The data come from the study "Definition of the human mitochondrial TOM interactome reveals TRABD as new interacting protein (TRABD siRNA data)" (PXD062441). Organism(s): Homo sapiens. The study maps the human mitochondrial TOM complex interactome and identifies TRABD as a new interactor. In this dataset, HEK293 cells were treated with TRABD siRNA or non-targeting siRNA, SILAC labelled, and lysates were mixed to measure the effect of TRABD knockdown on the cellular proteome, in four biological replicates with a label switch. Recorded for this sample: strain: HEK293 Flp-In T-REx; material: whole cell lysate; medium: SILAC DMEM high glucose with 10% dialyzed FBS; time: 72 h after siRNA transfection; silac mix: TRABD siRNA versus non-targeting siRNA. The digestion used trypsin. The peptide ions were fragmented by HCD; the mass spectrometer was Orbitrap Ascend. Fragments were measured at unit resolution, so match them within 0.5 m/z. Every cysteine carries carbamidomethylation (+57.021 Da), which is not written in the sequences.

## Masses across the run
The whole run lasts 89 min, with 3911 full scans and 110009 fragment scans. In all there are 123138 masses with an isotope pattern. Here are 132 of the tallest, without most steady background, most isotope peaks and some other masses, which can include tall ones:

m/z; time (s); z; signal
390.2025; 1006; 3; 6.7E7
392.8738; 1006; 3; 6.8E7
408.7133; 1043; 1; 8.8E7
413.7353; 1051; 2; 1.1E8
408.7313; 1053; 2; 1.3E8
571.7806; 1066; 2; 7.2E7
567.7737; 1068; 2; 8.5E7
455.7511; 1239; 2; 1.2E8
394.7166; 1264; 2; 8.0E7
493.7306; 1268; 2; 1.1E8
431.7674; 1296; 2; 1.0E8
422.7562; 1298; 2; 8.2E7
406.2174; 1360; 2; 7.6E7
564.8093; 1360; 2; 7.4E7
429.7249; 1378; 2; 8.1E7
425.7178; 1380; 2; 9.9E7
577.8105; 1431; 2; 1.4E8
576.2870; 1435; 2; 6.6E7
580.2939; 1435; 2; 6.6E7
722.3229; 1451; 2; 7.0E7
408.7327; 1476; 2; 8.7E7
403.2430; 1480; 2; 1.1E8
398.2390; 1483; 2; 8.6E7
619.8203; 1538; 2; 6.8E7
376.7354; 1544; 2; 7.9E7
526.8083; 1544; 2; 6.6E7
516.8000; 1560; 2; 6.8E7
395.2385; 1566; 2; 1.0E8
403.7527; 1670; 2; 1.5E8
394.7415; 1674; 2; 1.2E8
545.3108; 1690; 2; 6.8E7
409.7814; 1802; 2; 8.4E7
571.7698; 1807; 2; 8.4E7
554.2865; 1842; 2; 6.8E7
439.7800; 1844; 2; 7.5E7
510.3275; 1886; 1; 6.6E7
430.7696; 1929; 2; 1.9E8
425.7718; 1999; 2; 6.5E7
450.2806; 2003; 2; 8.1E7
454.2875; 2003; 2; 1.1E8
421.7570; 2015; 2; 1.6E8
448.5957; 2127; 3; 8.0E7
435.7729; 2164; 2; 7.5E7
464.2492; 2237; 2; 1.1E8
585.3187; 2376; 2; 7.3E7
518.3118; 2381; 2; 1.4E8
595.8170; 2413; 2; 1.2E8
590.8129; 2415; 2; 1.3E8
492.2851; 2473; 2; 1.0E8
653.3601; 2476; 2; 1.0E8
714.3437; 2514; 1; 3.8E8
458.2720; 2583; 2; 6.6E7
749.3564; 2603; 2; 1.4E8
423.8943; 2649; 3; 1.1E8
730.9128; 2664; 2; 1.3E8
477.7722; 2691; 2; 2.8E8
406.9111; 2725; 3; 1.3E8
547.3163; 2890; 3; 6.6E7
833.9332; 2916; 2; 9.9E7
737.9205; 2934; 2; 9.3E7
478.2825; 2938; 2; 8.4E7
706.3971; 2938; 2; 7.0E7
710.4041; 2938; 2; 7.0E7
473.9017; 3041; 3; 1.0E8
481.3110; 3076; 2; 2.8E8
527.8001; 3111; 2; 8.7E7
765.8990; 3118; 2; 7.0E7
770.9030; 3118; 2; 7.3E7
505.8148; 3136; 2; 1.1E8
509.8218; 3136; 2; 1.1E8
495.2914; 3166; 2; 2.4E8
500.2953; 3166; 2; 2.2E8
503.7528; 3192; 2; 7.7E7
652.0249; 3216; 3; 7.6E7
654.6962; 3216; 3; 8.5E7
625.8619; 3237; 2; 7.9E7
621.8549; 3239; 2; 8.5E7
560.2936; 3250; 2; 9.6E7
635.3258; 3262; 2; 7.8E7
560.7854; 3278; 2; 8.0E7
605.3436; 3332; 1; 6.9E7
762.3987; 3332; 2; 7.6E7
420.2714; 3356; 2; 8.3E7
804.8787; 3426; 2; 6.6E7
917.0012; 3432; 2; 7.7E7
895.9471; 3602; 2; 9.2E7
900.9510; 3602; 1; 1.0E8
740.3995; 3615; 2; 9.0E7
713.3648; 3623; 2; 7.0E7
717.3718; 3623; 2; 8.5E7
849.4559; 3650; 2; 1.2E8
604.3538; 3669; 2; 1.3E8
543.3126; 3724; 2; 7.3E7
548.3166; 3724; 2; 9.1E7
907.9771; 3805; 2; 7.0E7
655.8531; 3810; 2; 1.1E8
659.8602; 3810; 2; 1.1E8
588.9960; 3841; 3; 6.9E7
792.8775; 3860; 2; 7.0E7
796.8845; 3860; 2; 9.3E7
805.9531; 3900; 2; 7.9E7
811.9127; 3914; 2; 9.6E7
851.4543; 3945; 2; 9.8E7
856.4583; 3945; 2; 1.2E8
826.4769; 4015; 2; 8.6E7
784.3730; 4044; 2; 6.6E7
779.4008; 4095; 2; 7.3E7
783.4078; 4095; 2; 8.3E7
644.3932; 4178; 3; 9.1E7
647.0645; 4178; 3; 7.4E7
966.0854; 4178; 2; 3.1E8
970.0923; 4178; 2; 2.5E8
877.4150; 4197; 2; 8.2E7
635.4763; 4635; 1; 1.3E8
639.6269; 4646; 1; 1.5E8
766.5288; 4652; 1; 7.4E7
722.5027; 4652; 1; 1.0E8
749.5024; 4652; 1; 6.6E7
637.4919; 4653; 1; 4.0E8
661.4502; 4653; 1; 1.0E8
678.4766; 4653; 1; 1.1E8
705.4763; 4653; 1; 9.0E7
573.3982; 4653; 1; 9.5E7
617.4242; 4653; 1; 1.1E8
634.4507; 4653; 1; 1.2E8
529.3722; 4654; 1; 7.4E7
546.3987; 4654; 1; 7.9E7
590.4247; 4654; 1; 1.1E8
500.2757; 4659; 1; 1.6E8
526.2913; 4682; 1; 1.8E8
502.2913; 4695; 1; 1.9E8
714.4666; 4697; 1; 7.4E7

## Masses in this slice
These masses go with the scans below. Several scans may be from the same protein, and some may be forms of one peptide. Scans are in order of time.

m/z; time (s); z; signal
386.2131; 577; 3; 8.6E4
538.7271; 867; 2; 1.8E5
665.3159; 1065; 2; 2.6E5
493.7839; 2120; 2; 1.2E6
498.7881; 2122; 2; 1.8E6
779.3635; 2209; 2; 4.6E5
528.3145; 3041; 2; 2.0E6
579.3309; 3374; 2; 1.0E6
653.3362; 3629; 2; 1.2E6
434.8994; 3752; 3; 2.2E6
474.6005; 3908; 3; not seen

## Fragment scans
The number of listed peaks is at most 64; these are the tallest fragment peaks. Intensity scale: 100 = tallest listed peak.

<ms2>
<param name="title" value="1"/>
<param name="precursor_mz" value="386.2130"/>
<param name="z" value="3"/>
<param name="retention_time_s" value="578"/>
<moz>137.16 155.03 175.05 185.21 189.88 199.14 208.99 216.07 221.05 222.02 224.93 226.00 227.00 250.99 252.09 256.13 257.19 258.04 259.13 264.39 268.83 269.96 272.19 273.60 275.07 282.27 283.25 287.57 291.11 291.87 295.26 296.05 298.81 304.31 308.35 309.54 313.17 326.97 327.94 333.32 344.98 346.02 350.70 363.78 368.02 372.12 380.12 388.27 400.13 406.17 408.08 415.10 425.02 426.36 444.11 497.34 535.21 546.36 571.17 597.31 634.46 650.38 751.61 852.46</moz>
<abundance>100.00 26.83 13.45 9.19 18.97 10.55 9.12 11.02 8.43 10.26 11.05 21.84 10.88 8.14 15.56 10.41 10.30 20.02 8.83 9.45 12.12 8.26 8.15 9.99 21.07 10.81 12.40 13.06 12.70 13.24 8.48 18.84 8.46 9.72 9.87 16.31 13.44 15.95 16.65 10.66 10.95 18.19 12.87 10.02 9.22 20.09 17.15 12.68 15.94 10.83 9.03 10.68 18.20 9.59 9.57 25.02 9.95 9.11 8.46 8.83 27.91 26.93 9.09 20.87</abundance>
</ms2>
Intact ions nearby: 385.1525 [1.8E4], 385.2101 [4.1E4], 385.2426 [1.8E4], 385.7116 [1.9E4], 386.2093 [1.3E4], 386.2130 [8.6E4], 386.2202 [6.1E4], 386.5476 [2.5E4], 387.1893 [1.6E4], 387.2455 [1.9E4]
Fragment matches: 155.03 is y1, 291.11 is y2, 535.21 is y4, 650.38 is y5, 852.46 is y7, 137.16 is y1-H2O, 388.27 is b4-H2O or y3-H2O, 406.17 is y3 or b4
Rank 1: K(+8)APTTDEDK(+8)K(+8) 99%
Protein: Eukaryotic translation initiation factor 3 subunit C (EIF3C, Q99613) (or a close relative)

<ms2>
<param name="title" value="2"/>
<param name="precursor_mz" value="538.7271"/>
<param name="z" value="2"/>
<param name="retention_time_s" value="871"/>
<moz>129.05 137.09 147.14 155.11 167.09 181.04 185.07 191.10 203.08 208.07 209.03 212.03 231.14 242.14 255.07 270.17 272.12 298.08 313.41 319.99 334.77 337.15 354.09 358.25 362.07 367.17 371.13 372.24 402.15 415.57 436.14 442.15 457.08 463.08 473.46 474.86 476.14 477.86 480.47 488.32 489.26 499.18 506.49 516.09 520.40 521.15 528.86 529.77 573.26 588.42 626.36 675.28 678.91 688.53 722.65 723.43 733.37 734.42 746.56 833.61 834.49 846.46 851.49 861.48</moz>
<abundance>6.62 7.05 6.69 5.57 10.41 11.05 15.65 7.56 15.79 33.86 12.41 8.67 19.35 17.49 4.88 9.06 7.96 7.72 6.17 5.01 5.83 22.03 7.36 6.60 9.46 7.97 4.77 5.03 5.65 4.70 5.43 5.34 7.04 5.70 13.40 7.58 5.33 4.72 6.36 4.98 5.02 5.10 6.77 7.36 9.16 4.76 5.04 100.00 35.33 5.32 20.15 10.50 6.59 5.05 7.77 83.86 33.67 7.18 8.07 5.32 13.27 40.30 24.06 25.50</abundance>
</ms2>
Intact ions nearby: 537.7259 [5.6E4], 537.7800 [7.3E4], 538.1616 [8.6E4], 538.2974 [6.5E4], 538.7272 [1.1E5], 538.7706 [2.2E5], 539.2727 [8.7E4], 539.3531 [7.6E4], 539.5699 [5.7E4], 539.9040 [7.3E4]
Fragment matches: 185.07 is y1, 242.14 is y2, 402.15 is y3, 573.26 is y5, 733.37 is y6, 367.17 is y6++, 846.46 is y7, 231.14 is b2, 675.28 is b6, 167.09 is y1-H2O, 499.18 is y4-NH3, 203.08 is a2, 529.77 is precursor-H2O++, 734.42 is y6 isotope
Rank 1: TELCGNCGR(+10) 99%
Protein: TRAF-type zinc finger domain-containing protein 1 (TRAFD1, O14545)

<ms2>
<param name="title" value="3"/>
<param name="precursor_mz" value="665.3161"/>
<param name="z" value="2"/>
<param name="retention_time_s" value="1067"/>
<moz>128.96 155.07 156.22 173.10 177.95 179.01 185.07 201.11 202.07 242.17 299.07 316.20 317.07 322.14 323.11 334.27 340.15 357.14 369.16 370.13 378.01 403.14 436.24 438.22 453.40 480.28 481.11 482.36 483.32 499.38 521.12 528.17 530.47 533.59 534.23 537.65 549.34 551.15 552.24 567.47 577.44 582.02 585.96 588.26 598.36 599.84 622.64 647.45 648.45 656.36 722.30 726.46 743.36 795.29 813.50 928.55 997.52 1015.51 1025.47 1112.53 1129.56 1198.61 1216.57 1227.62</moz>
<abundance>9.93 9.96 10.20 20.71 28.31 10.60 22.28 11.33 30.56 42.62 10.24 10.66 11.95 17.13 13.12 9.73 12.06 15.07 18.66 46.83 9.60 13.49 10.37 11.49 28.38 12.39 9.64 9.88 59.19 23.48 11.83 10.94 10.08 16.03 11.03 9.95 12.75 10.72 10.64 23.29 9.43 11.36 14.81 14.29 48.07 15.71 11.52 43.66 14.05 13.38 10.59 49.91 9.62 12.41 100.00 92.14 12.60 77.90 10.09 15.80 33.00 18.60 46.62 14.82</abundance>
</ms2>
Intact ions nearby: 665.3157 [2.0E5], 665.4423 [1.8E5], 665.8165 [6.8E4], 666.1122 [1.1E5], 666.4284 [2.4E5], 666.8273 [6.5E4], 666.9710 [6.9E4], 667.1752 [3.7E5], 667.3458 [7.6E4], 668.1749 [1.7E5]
Fragment matches: 185.07 is y1, 242.17 is y2, 370.13 is y3, 483.32 is y4, 598.36 is y5, 726.46 is y6, 813.50 is y7, 928.55 is y8, 1015.51 is y9, 1129.56 is y10, 1216.57 is y11, 201.11 is b2, 997.52 is y9-H2O, 1112.53 is y10-NH3, 1198.61 is y11-H2O, 173.10 is a2, 499.38 is y9-H2O++ or b5-H2O, 656.36 is precursor-H2O++
Rank 1: LSNSDSQDIQGR(+10) 99%
Protein: TRAF-type zinc finger domain-containing protein 1 (TRAFD1, O14545)

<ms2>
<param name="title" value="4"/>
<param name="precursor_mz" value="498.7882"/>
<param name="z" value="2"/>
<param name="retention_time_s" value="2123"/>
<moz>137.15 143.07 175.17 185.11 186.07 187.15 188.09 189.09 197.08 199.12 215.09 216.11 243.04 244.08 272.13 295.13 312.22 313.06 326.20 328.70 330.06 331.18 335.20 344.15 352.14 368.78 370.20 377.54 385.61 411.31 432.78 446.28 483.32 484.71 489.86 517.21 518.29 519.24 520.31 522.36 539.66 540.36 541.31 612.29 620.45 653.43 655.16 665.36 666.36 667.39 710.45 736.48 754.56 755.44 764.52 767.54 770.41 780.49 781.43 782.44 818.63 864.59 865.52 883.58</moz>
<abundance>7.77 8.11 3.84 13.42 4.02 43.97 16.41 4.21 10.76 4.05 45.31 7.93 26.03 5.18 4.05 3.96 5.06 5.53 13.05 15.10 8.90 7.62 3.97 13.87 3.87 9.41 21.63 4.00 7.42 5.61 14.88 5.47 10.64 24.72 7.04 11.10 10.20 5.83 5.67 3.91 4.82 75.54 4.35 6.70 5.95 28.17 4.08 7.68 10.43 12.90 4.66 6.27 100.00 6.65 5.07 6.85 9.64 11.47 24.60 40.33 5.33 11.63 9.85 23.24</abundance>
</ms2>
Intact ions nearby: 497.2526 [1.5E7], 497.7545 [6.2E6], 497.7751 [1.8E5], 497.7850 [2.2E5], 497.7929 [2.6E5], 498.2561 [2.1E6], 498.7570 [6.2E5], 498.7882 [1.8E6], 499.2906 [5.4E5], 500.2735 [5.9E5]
Fragment matches: 185.11 is y1, 370.20 is y3, 483.32 is y4, 540.36 is y5, 653.43 is y6, 754.56 is y7, 883.58 is y8, 243.04 is b2, 344.15 is b3, 295.13 is y2-H2O, 352.14 is y3-H2O, 522.36 is y5-H2O, 736.48 is y7-H2O, 368.78 is y7-H2O++, 326.20 is b3-H2O, 666.36 is b7-H2O, 215.09 is a2, 489.86 is precursor-H2O++, 541.31 is y5 isotope, 755.44 is y7 isotope
Rank 1: LETLGIGQR(+10) 99%
Protein: Methionine adenosyltransferase 2 subunit beta (MAT2B, Q9NZL9)

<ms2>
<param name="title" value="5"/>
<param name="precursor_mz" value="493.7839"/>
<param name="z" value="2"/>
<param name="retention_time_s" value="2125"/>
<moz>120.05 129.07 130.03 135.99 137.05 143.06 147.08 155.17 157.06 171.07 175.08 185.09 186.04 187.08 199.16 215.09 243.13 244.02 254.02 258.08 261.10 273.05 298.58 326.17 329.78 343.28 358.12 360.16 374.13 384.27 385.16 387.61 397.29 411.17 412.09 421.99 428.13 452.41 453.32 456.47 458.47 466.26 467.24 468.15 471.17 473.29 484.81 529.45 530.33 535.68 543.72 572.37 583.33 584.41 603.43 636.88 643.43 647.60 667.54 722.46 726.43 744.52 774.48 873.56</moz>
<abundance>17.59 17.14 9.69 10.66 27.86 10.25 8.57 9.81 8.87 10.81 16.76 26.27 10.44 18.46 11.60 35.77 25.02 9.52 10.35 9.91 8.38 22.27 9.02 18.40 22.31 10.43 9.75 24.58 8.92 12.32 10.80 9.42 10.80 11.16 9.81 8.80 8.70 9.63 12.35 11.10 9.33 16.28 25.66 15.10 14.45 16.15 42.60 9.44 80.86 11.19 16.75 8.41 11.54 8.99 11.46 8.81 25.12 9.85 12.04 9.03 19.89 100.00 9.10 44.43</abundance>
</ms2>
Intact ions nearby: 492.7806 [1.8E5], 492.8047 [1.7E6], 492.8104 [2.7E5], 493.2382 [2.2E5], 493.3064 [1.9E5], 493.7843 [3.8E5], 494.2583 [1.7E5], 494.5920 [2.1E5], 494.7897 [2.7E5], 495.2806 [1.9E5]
Against scan 4, this peptide measures about 10.01 Da lighter. Shared peaks include scan 4's b2. Moved by the same mass: that scan's y1 to 175.08, y3 to 360.16, y4 to 473.29, y5 to 530.33, y6 to 643.43.
Fragment matches: 175.08 is y1, 360.16 is y3, 473.29 is y4, 530.33 is y5, 643.43 is y6, 744.52 is y7, 873.56 is y8, 243.13 is b2, 726.43 is y7-H2O, 326.17 is b3-H2O, 215.09 is a2, 484.81 is precursor-H2O++
Rank 1: LETLGIGQR 99%
Protein: Methionine adenosyltransferase 2 subunit beta (MAT2B, Q9NZL9)

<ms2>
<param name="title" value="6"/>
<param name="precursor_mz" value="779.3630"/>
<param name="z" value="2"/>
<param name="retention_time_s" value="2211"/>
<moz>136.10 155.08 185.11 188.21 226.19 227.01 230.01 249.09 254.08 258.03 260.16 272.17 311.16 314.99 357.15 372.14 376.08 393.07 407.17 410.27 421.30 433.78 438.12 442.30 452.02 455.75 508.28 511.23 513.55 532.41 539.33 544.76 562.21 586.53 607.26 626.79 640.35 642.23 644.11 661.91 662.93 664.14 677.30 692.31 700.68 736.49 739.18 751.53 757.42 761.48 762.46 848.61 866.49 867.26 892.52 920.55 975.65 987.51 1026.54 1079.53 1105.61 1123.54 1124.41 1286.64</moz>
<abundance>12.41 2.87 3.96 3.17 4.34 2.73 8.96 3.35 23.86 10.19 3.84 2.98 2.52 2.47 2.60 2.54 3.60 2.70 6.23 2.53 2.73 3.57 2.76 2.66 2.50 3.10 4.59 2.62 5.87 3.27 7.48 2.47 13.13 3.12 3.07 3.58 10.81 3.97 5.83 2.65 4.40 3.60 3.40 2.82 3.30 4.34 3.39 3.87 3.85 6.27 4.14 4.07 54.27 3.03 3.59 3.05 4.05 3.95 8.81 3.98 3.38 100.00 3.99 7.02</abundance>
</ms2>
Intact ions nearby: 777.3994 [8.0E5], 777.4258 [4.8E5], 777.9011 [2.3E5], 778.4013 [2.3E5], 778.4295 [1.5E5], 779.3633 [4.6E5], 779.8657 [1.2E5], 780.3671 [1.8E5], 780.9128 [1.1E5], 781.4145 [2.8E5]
Fragment matches: 185.11 is y1, 442.30 is y3, 539.33 is y4, 640.35 is y5, 866.49 is y7, 433.78 is y7++, 1026.54 is y8, 1123.54 is y9, 562.21 is y9++, 1286.64 is y10, 272.17 is b3, 532.41 is b5, 692.31 is b6, 1105.61 is y9-H2O, 254.08 is b3-H2O, 136.10 is imm Y, 1124.41 is y9 isotope
Rank 1: ASLYPCPETPQER(+10) 99%
Protein: V-type proton ATPase 116 kDa subunit a 1 (ATP6V0A1, Q93050)

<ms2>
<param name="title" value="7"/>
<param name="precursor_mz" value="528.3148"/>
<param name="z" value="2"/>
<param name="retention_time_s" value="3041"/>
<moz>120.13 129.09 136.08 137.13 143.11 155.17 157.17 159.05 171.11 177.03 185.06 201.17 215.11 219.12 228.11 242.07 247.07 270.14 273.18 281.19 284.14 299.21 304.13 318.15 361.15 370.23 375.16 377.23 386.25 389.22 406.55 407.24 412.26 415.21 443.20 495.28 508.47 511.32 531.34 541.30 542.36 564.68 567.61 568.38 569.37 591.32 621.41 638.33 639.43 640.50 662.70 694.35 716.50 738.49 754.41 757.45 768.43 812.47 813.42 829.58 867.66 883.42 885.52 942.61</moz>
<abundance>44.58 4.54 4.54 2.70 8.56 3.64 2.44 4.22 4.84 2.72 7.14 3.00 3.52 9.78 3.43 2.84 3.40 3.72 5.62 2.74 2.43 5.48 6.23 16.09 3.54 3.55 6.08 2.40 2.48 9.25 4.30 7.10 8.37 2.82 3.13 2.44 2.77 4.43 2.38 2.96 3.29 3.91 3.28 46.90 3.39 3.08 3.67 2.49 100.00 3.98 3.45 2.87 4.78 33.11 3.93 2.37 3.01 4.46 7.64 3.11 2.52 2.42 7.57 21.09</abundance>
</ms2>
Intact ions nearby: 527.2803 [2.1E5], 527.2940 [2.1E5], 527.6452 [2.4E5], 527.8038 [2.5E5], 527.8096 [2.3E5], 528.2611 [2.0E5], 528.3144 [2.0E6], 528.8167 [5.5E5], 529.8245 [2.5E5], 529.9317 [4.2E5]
Fragment matches: 185.06 is y1, 299.21 is y2, 412.26 is y3, 511.32 is y4, 568.38 is y5, 639.43 is y6, 738.49 is y7, 885.52 is y8, 942.61 is y9, 171.11 is b2, 318.15 is b3, 757.45 is b8, 281.19 is y2-H2O, 621.41 is y6-H2O, 143.11 is a2, 389.22 is a4, 120.13 is imm F, 569.37 is y5 isotope, 640.50 is y6 isotope
Rank 1: LGFVAGVINR(+10) 99%
Protein: V-type proton ATPase 116 kDa subunit a 1 (ATP6V0A1, Q93050)

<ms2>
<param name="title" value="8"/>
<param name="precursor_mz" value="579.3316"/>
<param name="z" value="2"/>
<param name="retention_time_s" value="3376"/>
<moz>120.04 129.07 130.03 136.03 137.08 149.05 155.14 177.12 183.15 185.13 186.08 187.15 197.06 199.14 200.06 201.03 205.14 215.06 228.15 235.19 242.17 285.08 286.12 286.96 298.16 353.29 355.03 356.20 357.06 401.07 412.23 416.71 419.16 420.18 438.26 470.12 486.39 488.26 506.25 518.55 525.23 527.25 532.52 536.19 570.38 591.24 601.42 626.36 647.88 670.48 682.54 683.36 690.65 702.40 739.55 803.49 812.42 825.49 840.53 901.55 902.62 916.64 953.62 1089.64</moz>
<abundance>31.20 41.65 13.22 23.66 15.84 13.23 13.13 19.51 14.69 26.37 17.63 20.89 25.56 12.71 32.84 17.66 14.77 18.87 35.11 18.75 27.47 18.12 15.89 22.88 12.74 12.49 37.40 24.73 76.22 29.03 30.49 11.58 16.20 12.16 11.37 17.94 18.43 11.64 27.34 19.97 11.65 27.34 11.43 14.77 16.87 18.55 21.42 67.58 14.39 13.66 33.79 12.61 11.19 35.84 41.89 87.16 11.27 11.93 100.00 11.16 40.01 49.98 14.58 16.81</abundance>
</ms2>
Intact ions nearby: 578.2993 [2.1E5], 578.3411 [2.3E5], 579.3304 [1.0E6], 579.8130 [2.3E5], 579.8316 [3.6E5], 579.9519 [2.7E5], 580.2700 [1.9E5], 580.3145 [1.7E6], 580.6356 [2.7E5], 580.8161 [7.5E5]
Fragment matches: 185.13 is y1, 357.06 is y3, 470.12 is y4, 601.42 is y5, 702.40 is y6, 803.49 is y7, 916.64 is y8, 129.07 is b2, 242.17 is b3, 355.03 is b4, 438.26 is b5-H2O, 670.48 is b7-H2O, 570.38 is precursor-H2O++
Rank 1: GAILTTMLATR(+10) 99%
Protein: Calcium/calmodulin-dependent protein kinase type II subunit delta (CAMK2D, Q13557) (or a close relative)

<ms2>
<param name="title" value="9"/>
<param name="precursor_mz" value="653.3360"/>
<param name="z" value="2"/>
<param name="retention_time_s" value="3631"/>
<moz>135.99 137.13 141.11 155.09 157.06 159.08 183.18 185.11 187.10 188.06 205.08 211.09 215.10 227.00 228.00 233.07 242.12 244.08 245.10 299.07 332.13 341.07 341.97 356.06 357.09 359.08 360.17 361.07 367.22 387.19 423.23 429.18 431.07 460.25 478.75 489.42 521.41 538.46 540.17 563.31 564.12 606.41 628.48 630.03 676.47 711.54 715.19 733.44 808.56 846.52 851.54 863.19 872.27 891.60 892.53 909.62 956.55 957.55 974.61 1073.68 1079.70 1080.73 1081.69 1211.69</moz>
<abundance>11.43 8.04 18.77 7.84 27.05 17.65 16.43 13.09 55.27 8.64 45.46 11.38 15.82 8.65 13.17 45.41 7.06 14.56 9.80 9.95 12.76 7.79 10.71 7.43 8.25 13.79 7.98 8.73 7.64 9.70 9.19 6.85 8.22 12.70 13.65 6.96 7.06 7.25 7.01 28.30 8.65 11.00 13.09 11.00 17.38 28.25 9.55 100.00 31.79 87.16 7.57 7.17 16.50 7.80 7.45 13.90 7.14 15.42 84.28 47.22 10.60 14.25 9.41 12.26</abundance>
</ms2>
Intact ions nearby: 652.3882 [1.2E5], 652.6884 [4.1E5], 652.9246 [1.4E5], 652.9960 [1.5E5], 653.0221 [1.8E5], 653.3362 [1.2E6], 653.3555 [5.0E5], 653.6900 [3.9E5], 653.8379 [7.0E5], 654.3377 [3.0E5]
Fragment matches: 185.11 is y1, 563.31 is y4, 676.47 is y5, 733.44 is y6, 367.22 is y6++, 846.52 is y7, 974.61 is y8, 1073.68 is y9, 233.07 is b2, 460.25 is b4, 215.10 is b2-H2O, 205.08 is a2, 332.13 is b3 or y2, 957.55 is b9-NH3 or y8-NH3, 564.12 is y4 isotope
Rank 1: TMVQLGICAFR(+10) 99%
Protein: Eukaryotic translation initiation factor 3 subunit C (EIF3C, Q99613) (or a close relative)

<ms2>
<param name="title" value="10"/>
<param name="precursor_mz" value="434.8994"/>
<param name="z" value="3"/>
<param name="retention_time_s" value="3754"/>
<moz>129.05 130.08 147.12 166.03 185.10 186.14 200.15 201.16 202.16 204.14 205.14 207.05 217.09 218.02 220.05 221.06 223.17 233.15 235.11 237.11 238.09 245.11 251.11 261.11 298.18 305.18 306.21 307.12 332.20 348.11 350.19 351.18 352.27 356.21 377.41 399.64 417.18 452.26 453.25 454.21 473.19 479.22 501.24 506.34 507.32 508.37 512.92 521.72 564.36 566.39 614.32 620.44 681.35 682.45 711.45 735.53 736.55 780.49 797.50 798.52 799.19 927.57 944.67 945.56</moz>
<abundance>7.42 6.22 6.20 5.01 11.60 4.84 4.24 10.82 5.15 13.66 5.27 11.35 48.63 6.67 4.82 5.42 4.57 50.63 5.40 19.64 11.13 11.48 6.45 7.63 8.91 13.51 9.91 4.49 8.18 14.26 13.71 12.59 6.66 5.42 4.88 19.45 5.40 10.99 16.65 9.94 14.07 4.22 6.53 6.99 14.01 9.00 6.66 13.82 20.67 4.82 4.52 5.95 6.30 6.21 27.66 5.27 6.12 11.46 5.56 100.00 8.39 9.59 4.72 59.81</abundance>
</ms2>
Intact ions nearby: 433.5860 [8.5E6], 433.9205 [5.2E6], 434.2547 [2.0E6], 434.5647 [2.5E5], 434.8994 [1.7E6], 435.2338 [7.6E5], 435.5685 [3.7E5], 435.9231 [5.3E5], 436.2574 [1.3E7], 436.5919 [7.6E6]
Fragment matches: 185.10 is y1, 298.18 is y2, 564.36 is y4, 711.45 is y5, 356.21 is y5++, 798.52 is y6, 399.64 is y6++, 945.56 is y7, 473.19 is y7++, 521.72 is y8++, 780.49 is y6-H2O, 927.57 is y7-H2O, 233.15 is a2
Rank 1: FLPFSFEHIR(+10) 99%
Protein: V-type proton ATPase 116 kDa subunit a 1 (ATP6V0A1, Q93050)

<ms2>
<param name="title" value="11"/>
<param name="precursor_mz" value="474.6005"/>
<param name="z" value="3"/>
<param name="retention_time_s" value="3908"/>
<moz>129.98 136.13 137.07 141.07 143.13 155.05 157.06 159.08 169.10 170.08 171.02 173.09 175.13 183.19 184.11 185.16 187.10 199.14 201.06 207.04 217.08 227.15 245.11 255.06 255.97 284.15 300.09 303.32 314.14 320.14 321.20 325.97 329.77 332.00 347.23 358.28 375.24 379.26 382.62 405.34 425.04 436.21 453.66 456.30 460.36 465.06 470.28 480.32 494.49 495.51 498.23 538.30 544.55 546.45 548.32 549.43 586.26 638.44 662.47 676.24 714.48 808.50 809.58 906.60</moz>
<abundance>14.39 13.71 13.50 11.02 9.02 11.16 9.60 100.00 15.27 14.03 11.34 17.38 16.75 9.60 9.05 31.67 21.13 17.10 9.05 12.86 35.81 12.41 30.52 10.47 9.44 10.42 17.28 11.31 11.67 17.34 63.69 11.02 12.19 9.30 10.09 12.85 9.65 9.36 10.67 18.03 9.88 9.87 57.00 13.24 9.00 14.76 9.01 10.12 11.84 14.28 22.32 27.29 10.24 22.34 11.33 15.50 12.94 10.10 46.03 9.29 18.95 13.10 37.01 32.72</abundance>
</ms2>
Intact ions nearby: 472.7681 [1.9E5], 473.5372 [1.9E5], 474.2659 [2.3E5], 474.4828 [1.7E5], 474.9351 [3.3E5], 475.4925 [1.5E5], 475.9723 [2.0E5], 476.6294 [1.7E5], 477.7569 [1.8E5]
Fragment matches: 185.16 is y1, 321.20 is y2, 436.21 is y3, 549.43 is y4, 662.47 is y5, 332.00 is y5++, 809.58 is y6, 405.34 is y6++, 906.60 is y7, 453.66 is y7++, 217.08 is b2, 199.14 is b2-H2O, 498.23 is b4-H2O, 159.08 is imm W
Rank 1: ESLWPFLIDK(+8)R(+10) 99%
Protein: Methionine adenosyltransferase 2 subunit beta (MAT2B, Q9NZL9)

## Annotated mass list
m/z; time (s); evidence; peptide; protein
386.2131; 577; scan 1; K(+8)APTTDEDK(+8)K(+8); EIF3C (or a close relative)
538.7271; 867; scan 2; TELCGNCGR(+10); TRAFD1
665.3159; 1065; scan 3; LSNSDSQDIQGR(+10); TRAFD1
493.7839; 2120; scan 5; LETLGIGQR; MAT2B
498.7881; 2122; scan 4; LETLGIGQR(+10); MAT2B
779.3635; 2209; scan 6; ASLYPCPETPQER(+10); ATP6V0A1
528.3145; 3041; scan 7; LGFVAGVINR(+10); ATP6V0A1
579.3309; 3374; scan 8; GAILTTMLATR(+10); CAMK2D (or a close relative)
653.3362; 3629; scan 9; TMVQLGICAFR(+10); EIF3C (or a close relative)
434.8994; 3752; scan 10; FLPFSFEHIR(+10); ATP6V0A1
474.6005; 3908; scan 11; ESLWPFLIDK(+8)R(+10); MAT2B

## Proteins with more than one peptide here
- Scans 1 and 9: 2 peptides of Eukaryotic translation initiation factor 3 subunit C (EIF3C, Q99613). These scans cover residues 259-268 and 612-622 of its 913 residues. Each could also come from a close relative.
- Scans 2 and 3: 2 peptides of TRAF-type zinc finger domain-containing protein 1 (TRAFD1, O14545). These scans cover residues 113-121 and 486-497 of its 582 residues.
- Scans 4, 5 and 11: 2 peptides of Methionine adenosyltransferase 2 subunit beta (MAT2B, Q9NZL9). These scans cover residues 300-308 and 317-327 of its 334 residues.
- Scans 6, 7 and 10: 3 peptides of V-type proton ATPase 116 kDa subunit a 1 (ATP6V0A1, Q93050). These scans cover residues 168-177, 242-254 and 822-831 of its 837 residues.